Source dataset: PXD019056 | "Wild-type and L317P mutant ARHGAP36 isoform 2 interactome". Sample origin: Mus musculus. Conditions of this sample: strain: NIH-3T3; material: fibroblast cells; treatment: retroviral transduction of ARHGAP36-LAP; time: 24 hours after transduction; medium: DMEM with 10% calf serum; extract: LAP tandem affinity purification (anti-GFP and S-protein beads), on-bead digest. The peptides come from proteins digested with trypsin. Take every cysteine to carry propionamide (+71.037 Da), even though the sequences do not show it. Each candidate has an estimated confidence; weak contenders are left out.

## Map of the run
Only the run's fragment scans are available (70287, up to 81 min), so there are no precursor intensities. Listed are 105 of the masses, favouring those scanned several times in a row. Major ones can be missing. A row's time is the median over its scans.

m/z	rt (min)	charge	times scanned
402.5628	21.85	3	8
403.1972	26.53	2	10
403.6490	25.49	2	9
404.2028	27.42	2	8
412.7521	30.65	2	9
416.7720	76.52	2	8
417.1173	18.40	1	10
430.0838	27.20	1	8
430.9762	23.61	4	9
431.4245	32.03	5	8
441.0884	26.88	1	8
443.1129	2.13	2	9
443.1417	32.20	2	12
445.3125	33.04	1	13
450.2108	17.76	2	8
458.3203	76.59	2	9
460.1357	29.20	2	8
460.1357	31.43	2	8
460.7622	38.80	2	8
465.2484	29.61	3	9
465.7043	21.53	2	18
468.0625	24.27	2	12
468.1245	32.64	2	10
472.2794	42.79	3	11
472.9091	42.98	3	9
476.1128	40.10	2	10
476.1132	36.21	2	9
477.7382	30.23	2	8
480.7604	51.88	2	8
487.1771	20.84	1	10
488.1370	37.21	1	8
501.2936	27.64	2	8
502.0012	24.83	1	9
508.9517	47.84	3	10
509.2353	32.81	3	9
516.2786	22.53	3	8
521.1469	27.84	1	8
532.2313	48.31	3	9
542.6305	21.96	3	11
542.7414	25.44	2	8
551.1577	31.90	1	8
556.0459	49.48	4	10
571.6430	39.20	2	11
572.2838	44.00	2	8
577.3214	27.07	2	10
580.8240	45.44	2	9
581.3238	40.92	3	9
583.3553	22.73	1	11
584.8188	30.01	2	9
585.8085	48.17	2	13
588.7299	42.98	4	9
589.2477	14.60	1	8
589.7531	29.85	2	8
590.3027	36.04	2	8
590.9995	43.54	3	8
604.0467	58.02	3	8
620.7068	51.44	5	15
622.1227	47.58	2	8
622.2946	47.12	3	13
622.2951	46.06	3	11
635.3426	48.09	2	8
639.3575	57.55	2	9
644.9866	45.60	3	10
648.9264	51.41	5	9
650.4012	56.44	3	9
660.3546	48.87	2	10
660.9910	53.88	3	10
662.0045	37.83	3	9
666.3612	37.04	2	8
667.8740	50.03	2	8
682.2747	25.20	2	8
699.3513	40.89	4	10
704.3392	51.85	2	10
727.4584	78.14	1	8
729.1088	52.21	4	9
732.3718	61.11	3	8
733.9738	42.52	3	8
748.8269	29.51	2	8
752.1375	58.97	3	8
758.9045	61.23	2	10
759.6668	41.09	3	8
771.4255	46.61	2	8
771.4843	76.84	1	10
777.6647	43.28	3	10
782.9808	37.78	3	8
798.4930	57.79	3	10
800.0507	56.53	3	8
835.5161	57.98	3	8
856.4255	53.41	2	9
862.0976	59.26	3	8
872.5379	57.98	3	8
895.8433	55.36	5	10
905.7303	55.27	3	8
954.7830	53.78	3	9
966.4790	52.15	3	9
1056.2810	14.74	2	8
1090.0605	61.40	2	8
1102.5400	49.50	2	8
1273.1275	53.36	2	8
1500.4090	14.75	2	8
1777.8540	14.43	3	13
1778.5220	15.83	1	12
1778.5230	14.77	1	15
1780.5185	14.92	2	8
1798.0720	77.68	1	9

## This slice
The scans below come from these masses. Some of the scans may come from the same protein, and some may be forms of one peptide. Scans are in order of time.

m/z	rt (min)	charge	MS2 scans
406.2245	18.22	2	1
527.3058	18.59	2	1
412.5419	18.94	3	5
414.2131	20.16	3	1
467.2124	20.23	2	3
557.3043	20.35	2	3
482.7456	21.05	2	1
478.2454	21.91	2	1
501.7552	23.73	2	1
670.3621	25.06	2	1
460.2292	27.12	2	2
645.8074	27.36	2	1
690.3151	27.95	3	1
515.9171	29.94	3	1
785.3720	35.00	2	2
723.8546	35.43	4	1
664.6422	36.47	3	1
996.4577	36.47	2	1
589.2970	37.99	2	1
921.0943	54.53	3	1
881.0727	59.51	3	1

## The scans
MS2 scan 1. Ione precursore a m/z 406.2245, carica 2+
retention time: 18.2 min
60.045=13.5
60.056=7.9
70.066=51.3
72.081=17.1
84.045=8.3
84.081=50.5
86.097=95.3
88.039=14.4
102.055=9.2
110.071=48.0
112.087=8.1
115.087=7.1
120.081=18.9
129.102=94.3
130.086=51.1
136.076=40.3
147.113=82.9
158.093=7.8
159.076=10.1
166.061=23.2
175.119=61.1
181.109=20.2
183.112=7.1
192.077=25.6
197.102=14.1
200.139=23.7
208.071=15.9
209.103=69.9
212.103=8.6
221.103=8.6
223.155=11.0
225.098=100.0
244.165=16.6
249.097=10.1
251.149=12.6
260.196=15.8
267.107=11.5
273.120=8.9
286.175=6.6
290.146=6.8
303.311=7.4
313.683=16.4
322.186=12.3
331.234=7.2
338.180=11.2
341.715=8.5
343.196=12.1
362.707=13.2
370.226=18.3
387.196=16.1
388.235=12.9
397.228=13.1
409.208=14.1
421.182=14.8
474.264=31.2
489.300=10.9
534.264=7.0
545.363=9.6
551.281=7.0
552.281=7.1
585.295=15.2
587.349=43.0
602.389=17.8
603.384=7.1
Peaks accounted for:
175.119 y1 +R
290.146 y2 +D
474.264 y4 +AL
587.349 y5 +I
362.707 y6++ +H
225.098 b2 +SH
338.180 b3 +I
158.093 y1-NH3
273.120 y2-NH3
60.045 a1
197.102 a2
86.097 immonium L/I
88.039 immonium D
110.071 immonium H
112.087 immonium R-NH3
Rank 1: SHIALDR (confident, 99%)
Protein: Zinc finger, C3H1-type containing (Zfc3h1, B2RT41)
Looks chimeric with: AHLGTALK (2+, m/z 405.74): y1 147.113, b2 209.103, y2 260.196, b3 322.186, y3 331.234, y5 489.300, y6 602.389

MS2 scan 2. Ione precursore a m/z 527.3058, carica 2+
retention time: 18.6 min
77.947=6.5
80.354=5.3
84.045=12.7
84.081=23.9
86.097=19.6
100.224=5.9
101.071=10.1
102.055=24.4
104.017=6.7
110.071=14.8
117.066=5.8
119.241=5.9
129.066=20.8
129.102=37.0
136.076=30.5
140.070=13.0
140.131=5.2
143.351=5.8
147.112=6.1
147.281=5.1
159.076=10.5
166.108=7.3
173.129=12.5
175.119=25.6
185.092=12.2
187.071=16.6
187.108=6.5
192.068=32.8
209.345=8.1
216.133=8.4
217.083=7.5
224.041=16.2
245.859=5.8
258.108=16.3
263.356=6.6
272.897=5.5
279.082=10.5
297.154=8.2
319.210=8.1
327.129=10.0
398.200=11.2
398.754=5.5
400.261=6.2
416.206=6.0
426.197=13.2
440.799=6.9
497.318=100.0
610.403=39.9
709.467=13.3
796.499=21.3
Peaks accounted for:
175.119 y1 +R
400.261 y3 +PK
497.318 y4 +P
610.403 y5 +L
709.467 y6 +V
796.499 y7 +S
398.754 y7++
129.066 b2 +AG
258.108 b3 +E
327.129 b4-H2O
426.197 b5-H2O
101.071 a2
159.076 int(GE-CO)
187.071 int(GE)
187.108 int(SV)
217.083 int(ES)
84.045 immonium E-H2O
84.081 immonium K-NH3
86.097 immonium L/I
102.055 immonium E
Rank 1: AGESVLPPKR (confident, 99%)
Protein: Protein PRRC2C (Prrc2c, Q3TLH4)

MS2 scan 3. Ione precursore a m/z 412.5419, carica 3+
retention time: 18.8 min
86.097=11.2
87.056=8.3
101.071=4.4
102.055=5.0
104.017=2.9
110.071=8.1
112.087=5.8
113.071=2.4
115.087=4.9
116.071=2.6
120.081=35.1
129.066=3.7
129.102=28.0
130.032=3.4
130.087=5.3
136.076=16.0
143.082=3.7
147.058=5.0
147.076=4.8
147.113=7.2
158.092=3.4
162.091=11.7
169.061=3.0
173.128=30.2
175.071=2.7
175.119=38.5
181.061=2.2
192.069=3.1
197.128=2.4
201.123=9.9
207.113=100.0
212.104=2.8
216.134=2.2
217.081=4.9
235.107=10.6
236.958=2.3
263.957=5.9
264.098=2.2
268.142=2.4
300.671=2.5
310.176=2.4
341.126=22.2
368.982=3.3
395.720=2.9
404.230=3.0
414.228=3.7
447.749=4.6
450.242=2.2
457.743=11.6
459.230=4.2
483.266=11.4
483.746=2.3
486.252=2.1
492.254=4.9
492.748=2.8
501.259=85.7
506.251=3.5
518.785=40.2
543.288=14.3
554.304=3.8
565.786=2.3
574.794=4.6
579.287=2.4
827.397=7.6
Peaks accounted for:
175.119 y1 +R
543.288 y5
414.228 y7++ +QR
457.743 y8++ +S
501.259 y9++ +S
574.794 y10++ +F
235.107 b2 +SF
158.092 y1-NH3
492.254 y9-H2O++
492.748 y9-NH3++
565.786 y10-H2O++
207.113 a2
147.076 int(SS-CO)
175.071 int(SS)
459.230 int(SSQR)
101.071 immonium Q
112.087 immonium R-NH3
120.081 immonium F
Rank 1: SFSSQRPGVDR (confident, 99%)
Protein: Protein PRRC2C (Prrc2c, Q3TLH4)

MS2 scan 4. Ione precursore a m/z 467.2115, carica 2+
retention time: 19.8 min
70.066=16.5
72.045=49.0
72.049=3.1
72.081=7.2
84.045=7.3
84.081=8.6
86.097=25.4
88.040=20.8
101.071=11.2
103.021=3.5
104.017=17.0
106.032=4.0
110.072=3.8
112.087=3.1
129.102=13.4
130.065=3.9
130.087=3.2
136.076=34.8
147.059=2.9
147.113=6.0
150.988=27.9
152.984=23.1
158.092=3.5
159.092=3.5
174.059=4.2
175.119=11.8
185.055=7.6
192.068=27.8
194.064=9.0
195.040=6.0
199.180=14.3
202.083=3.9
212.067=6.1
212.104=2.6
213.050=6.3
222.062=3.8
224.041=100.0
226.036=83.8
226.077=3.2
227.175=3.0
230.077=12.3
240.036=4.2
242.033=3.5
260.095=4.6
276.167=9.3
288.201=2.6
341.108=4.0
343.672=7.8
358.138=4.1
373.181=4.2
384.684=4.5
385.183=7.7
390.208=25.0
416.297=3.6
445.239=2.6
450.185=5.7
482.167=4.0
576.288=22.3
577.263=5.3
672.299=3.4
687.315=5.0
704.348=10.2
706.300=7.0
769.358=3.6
Peaks accounted for:
175.119 y1 +R
276.167 y2 +T
390.208 y3 +N
576.288 y4 +W
704.348 y5 +Q
230.077 b2 +DN
358.138 b3 +Q
158.092 y1-NH3
373.181 y3-NH3
687.315 y5-NH3
343.672 y5-H2O++
212.067 b2-H2O
213.050 b2-NH3
341.108 b3-NH3
88.040 a1
202.083 a2
84.045 immonium Q-NH3
101.071 immonium Q
112.087 immonium R-NH3
159.092 immonium W
Rank 1: DNQWNTR (confident, 99%)
Protein: Protein PRRC2C (Prrc2c, Q3TLH4)

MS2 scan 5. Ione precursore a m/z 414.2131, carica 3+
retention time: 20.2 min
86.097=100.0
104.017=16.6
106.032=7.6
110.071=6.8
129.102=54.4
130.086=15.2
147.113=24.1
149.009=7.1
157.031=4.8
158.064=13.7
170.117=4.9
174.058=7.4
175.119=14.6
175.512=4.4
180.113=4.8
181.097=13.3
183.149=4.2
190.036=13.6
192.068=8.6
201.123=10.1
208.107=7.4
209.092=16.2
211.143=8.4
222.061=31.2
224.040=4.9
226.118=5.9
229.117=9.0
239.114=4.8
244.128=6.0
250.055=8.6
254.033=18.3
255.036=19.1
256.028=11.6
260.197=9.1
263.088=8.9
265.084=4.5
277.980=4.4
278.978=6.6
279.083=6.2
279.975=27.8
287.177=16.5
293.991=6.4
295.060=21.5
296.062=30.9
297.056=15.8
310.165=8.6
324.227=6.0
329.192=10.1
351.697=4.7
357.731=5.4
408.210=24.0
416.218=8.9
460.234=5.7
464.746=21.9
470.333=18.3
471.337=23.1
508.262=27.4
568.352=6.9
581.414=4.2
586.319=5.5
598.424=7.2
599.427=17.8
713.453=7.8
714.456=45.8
Peaks accounted for:
175.119 y1 +R
287.177 y4++ +LRE
351.697 y5++ +E
416.218 y6++ +E
464.746 y7++ +P
310.165 y7+++
508.262 y8++ +S
226.118 b2 +QP
208.107 b2-H2O
209.092 b2-NH3
460.234 b8-H2O++
408.210 precursor-H2O+++
86.097 immonium L/I
Rank 1: QPSPEELRER (confident, 99%)
Protein: Protein PRRC2C (Prrc2c, Q3TLH4)

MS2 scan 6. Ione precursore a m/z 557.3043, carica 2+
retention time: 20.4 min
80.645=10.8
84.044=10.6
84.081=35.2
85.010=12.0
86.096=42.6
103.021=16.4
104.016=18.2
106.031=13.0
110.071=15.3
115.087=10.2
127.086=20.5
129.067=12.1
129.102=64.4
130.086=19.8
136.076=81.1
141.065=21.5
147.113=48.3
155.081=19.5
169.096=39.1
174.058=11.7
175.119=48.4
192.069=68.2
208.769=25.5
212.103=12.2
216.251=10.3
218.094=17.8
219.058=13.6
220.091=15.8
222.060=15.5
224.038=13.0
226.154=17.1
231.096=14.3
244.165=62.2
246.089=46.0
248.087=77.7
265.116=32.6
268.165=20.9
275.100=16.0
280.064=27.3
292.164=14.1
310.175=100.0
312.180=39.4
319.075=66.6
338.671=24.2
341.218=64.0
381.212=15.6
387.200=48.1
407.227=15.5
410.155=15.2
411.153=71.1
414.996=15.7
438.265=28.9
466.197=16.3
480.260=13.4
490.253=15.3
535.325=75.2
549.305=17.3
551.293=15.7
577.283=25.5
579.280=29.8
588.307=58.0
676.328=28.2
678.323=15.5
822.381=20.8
Peaks accounted for:
147.113 y1 +K
244.165 y2 +P
341.218 y3 +P
438.265 y4 +P
535.325 y5 +P
268.165 y5++
480.260 y9++
155.081 b2 +GP
466.197 b5 +SSH
579.280 b6 +L
676.328 b7 +P
338.671 b7++
387.200 b8++ +P
129.102 y1-H2O
130.086 y1-NH3
226.154 y2-H2O
127.086 a2
551.293 a6
292.164 int(PPP)
84.081 immonium K-NH3
86.096 immonium L/I
110.071 immonium H
Rank 1: GPSSHLPPPPK (confident, 99%)
Protein: Protein PRRC2C (Prrc2c, Q3TLH4)

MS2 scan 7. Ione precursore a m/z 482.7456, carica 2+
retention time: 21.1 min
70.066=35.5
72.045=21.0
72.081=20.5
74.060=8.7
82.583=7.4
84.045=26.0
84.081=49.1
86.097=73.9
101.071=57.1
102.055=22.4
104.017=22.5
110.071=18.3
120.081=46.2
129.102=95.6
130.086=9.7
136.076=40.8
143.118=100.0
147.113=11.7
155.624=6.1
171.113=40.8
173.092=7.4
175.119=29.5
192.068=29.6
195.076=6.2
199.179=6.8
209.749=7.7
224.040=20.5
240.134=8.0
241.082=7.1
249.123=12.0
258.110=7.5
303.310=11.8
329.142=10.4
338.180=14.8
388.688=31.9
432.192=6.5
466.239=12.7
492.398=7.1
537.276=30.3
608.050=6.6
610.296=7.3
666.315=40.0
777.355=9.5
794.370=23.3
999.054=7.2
Peaks accounted for:
175.119 y1 +R
338.180 y2 +Y
466.239 y3 +Q
537.276 y4 +A
666.315 y5 +E
794.370 y6 +Q
171.113 b2 +GL
777.355 y6-NH3
388.688 y6-H2O++
143.118 a2
329.142 int(QEA)
84.045 immonium E-H2O
86.097 immonium L/I
101.071 immonium Q
102.055 immonium E
136.076 immonium Y
Rank 1: GLQEAQYR (confident, 99%)
Protein: Probable ATP-dependent RNA helicase DDX10 (Ddx10, Q80Y44)

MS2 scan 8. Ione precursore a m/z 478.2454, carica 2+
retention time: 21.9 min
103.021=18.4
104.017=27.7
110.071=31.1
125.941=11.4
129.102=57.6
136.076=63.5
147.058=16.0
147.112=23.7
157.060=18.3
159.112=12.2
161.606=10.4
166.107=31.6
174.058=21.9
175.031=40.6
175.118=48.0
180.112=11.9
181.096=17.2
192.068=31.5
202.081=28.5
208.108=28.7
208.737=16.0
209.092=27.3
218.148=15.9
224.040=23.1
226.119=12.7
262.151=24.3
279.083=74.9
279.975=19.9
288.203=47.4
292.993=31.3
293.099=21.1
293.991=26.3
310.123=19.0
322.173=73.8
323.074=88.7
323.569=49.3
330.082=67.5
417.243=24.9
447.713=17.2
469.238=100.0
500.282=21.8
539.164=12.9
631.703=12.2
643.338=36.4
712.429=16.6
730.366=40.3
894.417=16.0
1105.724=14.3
Relative to scan 5, this peptide measures about 285.14 Da lighter. Shared peaks include scan 5's b2 and y1. Shifted by that mass, divided by the ion's charge: scan 5's y7++ to 322.173 (y5++ here).
Peaks accounted for:
175.118 y1 +R
288.203 y2 +L
417.243 y3 +E
643.338 y5 +PE
322.173 y5++
730.366 y6 +S
226.119 b2 +QP
208.108 b2-H2O
209.092 b2-NH3
469.238 precursor-H2O++
Rank 1: QPSPEELR (confident, 99%)
Protein: Protein PRRC2C (Prrc2c, Q3TLH4)

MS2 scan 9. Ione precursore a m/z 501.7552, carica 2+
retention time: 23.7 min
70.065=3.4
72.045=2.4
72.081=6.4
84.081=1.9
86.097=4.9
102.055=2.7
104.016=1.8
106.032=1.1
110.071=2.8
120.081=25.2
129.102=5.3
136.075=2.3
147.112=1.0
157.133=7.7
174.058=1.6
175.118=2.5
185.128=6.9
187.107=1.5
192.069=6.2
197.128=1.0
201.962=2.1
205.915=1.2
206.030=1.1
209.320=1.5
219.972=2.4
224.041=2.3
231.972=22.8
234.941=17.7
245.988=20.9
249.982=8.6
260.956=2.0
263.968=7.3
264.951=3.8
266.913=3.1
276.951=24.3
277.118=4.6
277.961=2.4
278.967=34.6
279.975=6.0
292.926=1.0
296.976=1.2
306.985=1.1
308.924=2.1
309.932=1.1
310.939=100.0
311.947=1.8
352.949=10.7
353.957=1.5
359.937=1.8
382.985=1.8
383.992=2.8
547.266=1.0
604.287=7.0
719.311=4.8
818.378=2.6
Peaks accounted for:
175.118 y1 +R
547.266 y4 +PCT
604.287 y5 +G
719.311 y6 +D
818.378 y7 +V
185.128 b2 +AL
157.133 a2
70.065 immonium P
72.081 immonium V
86.097 immonium L/I
Rank 1: ALVDGPCTR (probable, 90%)
Protein: Large ribosomal subunit protein eL14 (Rpl14, Q9CR57)

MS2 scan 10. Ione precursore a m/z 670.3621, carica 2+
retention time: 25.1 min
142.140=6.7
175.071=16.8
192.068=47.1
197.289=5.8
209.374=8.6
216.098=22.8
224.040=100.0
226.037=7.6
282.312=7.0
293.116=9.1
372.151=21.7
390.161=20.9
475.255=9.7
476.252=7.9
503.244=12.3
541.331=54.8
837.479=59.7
Peaks accounted for:
541.331 y5
837.479 y8 +PAQ
175.071 b2 +SS
390.161 b4 +SQ
503.244 b5 +I
372.151 b4-H2O
216.098 int(SQ)
Rank 1: SSSQIPAQPPVTK (probable, 90%)
Protein: Protein PRRC2C (Prrc2c, Q3TLH4)

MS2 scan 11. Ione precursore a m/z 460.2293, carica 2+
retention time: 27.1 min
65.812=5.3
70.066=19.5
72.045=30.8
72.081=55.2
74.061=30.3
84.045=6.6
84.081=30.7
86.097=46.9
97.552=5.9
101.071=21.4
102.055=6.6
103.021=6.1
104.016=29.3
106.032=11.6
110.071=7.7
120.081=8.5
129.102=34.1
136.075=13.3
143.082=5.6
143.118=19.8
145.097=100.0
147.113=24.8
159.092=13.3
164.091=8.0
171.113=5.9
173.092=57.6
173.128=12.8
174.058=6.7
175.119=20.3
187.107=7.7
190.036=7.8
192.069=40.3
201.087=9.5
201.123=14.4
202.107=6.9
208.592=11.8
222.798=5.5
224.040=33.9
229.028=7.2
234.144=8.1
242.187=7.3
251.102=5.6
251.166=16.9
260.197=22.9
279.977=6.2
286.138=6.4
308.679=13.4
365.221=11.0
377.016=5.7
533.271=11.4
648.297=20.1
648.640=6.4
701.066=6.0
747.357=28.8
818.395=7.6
Peaks accounted for:
147.113 y1 +K
533.271 y4 +AWE
648.297 y5 +D
747.357 y6 +V
818.395 y7 +A
173.092 b2 +TA
129.102 y1-H2O
74.061 a1
145.097 a2
286.138 int(AVD)
72.081 immonium V
84.045 immonium E-H2O
84.081 immonium K-NH3
102.055 immonium E
159.092 immonium W
Rank 1: TAVDAWEK (confident, 99%)
Protein: Nucleolar complex protein 2 homolog (Noc2l, Q9WV70)

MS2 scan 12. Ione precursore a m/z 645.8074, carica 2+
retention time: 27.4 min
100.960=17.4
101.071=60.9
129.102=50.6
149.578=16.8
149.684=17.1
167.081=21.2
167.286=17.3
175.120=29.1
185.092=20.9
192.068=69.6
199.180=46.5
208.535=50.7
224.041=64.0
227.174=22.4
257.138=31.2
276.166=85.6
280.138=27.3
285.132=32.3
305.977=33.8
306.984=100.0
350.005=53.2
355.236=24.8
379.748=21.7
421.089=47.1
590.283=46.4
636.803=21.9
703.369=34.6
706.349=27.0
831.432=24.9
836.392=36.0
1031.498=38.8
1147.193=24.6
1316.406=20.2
Peaks accounted for:
175.120 y1 +R
276.166 y2 +T
590.283 y5 +AQD
703.369 y6 +I
831.432 y7 +Q
1031.498 y9 +AE
101.071 a1
636.803 precursor-H2O++
Rank 1: QMAEQIAQDTR (confident, 99%)
Protein: Gamma-tubulin complex component 6 (Tubgcp6, G5E8P0)

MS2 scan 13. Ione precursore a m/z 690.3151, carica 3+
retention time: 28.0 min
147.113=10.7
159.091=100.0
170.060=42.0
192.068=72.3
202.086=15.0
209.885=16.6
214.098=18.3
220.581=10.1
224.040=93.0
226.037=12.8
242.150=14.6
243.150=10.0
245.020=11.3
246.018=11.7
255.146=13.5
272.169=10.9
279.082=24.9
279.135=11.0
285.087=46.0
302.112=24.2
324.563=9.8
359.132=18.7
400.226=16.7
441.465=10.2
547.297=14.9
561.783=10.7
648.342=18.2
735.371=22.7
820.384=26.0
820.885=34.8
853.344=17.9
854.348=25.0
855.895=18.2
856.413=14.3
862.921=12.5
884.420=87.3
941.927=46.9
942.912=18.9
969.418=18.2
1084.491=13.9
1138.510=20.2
Peaks accounted for:
272.169 y2 +PR
400.226 y3 +Q
547.297 y4 +F
648.342 y5 +T
735.371 y6 +S
820.384 y15++
855.895 y16++ +A
884.420 y17++ +G
941.927 y18++ +D
302.112 b2 +WD
359.132 b3 +G
255.146 y2-NH3
969.418 b9-NH3
159.091 immonium W
820.885 y15++ isotope
Rank 1: WDGASSRPESSSSSTFQPR (confident, 99%)
Protein: Cullin-7 (Cul7, Q8VE73)

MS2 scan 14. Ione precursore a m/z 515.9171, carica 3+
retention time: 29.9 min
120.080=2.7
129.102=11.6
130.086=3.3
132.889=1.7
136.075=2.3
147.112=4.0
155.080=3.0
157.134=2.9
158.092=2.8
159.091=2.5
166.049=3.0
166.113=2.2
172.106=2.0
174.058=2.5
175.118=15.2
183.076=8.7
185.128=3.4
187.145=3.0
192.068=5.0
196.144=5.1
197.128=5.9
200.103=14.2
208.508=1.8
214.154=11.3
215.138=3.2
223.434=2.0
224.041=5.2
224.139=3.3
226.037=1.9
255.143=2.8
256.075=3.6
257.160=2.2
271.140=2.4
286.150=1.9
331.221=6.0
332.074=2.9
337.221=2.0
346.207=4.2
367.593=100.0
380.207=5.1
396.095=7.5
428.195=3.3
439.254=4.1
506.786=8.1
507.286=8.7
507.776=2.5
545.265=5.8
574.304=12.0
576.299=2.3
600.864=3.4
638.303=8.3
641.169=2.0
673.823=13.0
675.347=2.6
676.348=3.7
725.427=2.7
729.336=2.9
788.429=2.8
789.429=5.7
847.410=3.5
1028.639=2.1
Peaks accounted for:
175.118 y1 +R
331.221 y2 +R
166.113 y2++
380.207 y6++
545.265 y9++ +SQD
638.303 y10++ +W
673.823 y11++ +A
200.103 b2 +AQ
271.140 b3 +A
158.092 y1-NH3
729.336 y12-NH3++
183.076 b2-NH3
172.106 a2
159.091 immonium W
Rank 1: AQAWSQDIAEDRR (confident, 99%)
Protein: Cullin-7 (Cul7, Q8VE73)
Looks chimeric with: QILTPMAQK (2+, m/z 515.29): y1 147.112, y3 346.207, y5 574.304, y6 675.347, y7 788.429

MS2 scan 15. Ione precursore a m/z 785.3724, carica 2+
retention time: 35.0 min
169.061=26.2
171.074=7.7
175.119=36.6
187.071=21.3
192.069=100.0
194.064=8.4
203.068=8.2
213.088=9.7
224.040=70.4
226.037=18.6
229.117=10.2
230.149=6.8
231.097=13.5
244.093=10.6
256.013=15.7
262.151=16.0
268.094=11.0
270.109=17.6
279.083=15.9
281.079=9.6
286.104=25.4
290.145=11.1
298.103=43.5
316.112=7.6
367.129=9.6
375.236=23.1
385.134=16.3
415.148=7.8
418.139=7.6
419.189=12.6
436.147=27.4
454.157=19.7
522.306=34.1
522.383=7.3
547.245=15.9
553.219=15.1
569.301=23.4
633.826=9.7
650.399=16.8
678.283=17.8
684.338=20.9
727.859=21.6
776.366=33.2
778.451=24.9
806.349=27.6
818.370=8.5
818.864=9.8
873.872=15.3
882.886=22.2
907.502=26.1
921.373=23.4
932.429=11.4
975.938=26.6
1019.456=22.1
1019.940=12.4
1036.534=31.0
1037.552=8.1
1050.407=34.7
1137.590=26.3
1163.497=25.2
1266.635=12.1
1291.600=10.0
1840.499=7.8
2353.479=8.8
Peaks accounted for:
175.119 y1 +R
262.151 y2 +S
375.236 y3 +L
522.306 y4 +F
650.399 y5 +K
778.451 y6 +Q
907.502 y7 +E
1036.534 y8 +E
1137.590 y9 +T
569.301 y9++
1266.635 y10 +E
633.826 y10++
684.338 y11++ +T
727.859 y12++ +S
203.068 b2 +DS
286.104 b3-H2O
415.148 b4-H2O
776.366 precursor-H2O++
Rank 1: DSTETEEQKFLSR (confident, 99%)
Protein: Protein PRRC2C (Prrc2c, Q3TLH4)
Looks chimeric with: EGESSVENETKLEDQMQEDR (3+, m/z 785.01): b2 187.071, y2 290.145, b3 316.112, y3 419.189, y4 547.245, y6 806.349, y7 921.373, y9 1163.497, y10 1291.600

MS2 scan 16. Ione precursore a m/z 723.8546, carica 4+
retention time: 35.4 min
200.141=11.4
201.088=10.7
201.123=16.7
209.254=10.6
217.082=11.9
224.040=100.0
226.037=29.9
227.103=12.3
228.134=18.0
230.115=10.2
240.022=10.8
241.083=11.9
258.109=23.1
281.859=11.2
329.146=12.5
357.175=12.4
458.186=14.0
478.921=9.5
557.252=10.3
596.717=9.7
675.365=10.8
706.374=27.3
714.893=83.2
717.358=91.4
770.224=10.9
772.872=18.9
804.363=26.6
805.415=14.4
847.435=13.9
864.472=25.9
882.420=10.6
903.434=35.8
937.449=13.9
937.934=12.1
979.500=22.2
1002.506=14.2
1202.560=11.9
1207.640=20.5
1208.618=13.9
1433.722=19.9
Peaks accounted for:
864.472 y7
1207.640 y11
1433.722 y13 +PE
717.358 y13++
217.082 b2 +SE
804.363 b7
903.434 b8 +V
1002.506 b9 +V
847.435 y7-NH3
772.872 y14-H2O++
937.449 y17-NH3++
557.252 b5-H2O
329.146 int(QEA)
357.175 int(VQE)
458.186 int(QEAE)
Rank 1: SEKETTQVVQEAEPESGAQPRPGYFK (probable, 90%)
Protein: Protein PRRC2C (Prrc2c, Q3TLH4)

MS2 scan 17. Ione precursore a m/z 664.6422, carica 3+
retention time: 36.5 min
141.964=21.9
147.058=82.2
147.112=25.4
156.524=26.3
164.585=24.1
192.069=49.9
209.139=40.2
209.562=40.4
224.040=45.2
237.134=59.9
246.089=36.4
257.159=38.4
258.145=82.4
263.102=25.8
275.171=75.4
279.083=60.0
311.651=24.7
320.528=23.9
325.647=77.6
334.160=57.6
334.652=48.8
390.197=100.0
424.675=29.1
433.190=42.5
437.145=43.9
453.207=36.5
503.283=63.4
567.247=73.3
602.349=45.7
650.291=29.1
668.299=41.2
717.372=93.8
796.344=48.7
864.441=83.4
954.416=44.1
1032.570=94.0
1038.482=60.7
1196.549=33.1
Peaks accounted for:
147.112 y1 +K
275.171 y2 +Q
390.197 y3 +D
503.283 y4 +I
602.349 y5 +V
717.372 y6 +D
864.441 y7 +F
1038.482 y8 +C
1196.549 y10 +SA
237.134 b2 +HV
453.207 b4 +DT
567.247 b5 +N
668.299 b6 +T
334.652 b6++
796.344 b7 +Q
954.416 b9 +SA
257.159 y2-H2O
258.145 y2-NH3
650.291 b6-H2O
325.647 b6-H2O++
433.190 b8-H2O++
209.139 a2
246.089 int(AC)
263.102 int(FD)
437.145 int(CFD)
Rank 1: HVDTNTQSACFDVIDQK (confident, 99%)
Protein: Protein PRRC2C (Prrc2c, Q3TLH4)

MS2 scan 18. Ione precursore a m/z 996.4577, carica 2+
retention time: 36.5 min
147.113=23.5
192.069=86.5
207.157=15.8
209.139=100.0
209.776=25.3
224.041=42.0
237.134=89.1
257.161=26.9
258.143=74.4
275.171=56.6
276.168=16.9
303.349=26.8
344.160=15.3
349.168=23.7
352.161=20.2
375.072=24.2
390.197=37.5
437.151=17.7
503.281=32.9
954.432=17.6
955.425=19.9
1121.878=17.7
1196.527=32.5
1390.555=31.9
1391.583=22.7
Same neutral mass as scan 17, at another charge and at about the same time. The peaks in common include scan 17's b2, b9, y1, y2, y3 and y4.
Peaks accounted for:
147.113 y1 +K
275.171 y2 +Q
390.197 y3 +D
503.281 y4 +I
237.134 b2 +HV
352.161 b3 +D
954.432 b9
1390.555 b12 +CFD
257.161 y2-H2O
258.143 y2-NH3
209.139 a2
437.151 int(CFD)
Rank 1: HVDTNTQSACFDVIDQK (confident, 99%)
Protein: Protein PRRC2C (Prrc2c, Q3TLH4)

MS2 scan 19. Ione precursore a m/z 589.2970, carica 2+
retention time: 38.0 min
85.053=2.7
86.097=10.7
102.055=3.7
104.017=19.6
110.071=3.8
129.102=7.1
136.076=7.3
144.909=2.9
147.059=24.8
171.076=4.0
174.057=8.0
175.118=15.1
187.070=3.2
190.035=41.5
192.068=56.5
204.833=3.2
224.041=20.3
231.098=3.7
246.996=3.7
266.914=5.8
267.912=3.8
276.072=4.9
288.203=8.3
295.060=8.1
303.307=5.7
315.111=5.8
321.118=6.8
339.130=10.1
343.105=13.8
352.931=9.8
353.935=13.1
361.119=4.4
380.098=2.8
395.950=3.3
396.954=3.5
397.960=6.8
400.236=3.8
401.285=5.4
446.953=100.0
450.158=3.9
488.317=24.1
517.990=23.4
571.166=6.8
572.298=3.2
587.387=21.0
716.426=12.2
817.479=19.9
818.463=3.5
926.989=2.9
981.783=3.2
Peaks accounted for:
175.118 y1 +R
288.203 y2 +L
401.285 y3 +L
488.317 y4 +S
587.387 y5 +V
716.426 y6 +E
817.479 y7 +T
187.070 b2 +EG
361.119 b3 +C
400.236 y7-H2O++
343.105 b3-H2O
102.055 a1
86.097 immonium L/I
Rank 1: EGCTEVSLLR (confident, 99%)
Protein: Heterogeneous nuclear ribonucleoprotein U-like protein 2 (Hnrnpul2, Q00PI9)

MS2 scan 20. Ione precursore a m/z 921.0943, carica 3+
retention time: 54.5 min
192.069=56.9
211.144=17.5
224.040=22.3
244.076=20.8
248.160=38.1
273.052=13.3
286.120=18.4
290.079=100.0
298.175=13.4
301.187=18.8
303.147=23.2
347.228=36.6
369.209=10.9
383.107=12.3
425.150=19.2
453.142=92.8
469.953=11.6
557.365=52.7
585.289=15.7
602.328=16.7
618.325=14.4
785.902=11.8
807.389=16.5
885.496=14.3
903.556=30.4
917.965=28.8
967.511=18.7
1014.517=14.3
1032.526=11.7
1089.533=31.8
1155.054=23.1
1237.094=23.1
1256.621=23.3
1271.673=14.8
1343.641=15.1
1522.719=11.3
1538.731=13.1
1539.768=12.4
Peaks accounted for:
248.160 y2 +TK
347.228 y3 +V
557.365 y5 +PI
885.496 y8 +EAQ
1271.673 y11 +EKE
917.965 y16++
967.511 y17++ +V
1089.533 y19++ +DE
1155.054 y20++ +M
290.079 b2 +CD
453.142 b3 +Y
425.150 a3
211.144 int(PI)
Rank 1: CDYMDEVTYGELEKEEAQPIVTK (probable, 90%)
Protein: Heterogeneous nuclear ribonucleoprotein U-like protein 2 (Hnrnpul2, Q00PI9)
Looks chimeric with: SPIAESPAELEDPFNPK (2+, m/z 920.95): b3 298.175, b4 369.209, b6 585.289, y5 602.328, y12 1343.641

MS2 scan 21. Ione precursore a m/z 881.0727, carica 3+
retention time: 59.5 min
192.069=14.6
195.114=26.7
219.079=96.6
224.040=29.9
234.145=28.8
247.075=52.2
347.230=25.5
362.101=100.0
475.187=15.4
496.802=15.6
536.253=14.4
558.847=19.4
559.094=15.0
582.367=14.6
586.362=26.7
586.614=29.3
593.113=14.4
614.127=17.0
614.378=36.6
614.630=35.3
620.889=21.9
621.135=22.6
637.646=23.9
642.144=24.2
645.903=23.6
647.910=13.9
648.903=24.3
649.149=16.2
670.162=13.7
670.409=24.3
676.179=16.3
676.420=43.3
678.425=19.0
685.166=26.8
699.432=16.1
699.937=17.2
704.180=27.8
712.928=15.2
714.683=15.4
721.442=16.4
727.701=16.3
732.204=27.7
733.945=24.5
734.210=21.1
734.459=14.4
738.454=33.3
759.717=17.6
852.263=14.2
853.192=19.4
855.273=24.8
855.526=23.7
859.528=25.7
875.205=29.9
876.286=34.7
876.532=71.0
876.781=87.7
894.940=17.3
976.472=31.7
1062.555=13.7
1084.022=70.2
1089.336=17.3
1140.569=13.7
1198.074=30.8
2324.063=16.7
Peaks accounted for:
234.145 y2 +SK
347.230 y3 +L
894.940 y15++
976.472 y16++ +Y
1084.022 y18++ +SQ
1140.569 y19++ +L
1198.074 y20++ +D
247.075 b2 +DM
362.101 b3 +D
475.187 b4 +L
219.079 a2
Rank 1: DMDLSQYVIRGDDEEWNEVLSK (probable, 90%)
Protein: RNA cytidine acetyltransferase (Nat10, Q8K224)

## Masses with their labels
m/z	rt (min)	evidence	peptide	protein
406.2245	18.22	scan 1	SHIALDR	Zfc3h1
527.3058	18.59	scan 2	AGESVLPPKR	Prrc2c
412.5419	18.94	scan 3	SFSSQRPGVDR	Prrc2c
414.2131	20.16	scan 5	QPSPEELRER	Prrc2c
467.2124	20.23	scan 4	DNQWNTR	Prrc2c
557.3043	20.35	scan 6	GPSSHLPPPPK	Prrc2c
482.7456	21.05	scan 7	GLQEAQYR	Ddx10
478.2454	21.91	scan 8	QPSPEELR	Prrc2c
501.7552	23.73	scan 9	ALVDGPCTR	Rpl14
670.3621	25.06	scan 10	SSSQIPAQPPVTK	Prrc2c
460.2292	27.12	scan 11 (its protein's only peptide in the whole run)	TAVDAWEK	Noc2l (rests on one peptide)
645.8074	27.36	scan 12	QMAEQIAQDTR	Tubgcp6
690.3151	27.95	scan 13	WDGASSRPESSSSSTFQPR	Cul7
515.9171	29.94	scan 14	AQAWSQDIAEDRR	Cul7
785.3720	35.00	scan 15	DSTETEEQKFLSR	Prrc2c
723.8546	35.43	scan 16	SEKETTQVVQEAEPESGAQPRPGYFK	Prrc2c
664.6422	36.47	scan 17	HVDTNTQSACFDVIDQK	Prrc2c
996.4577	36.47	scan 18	HVDTNTQSACFDVIDQK	Prrc2c
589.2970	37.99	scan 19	EGCTEVSLLR	Hnrnpul2
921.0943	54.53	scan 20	CDYMDEVTYGELEKEEAQPIVTK	Hnrnpul2
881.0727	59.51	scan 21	DMDLSQYVIRGDDEEWNEVLSK	Nat10

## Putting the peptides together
- Scans 2, 3, 4, 5, 6, 8, 10, 15, 16, 17 and 18: 10 peptides of Protein PRRC2C (Prrc2c, Q3TLH4). These scans cover residues 376-388, 402-412, 499-508, 613-638, 840-852, 861-877, 1345-1351, 1499-1508 and 1514-1524 of its 2846 residues.
- Scans 13 and 14: 2 peptides of Cullin-7 (Cul7, Q8VE73). These scans cover residues 311-329 and 972-984 of its 1689 residues.
- Scans 19 and 20: 2 peptides of Heterogeneous nuclear ribonucleoprotein U-like protein 2 (Hnrnpul2, Q00PI9). These scans cover residues 304-313 and 600-622 of its 745 residues.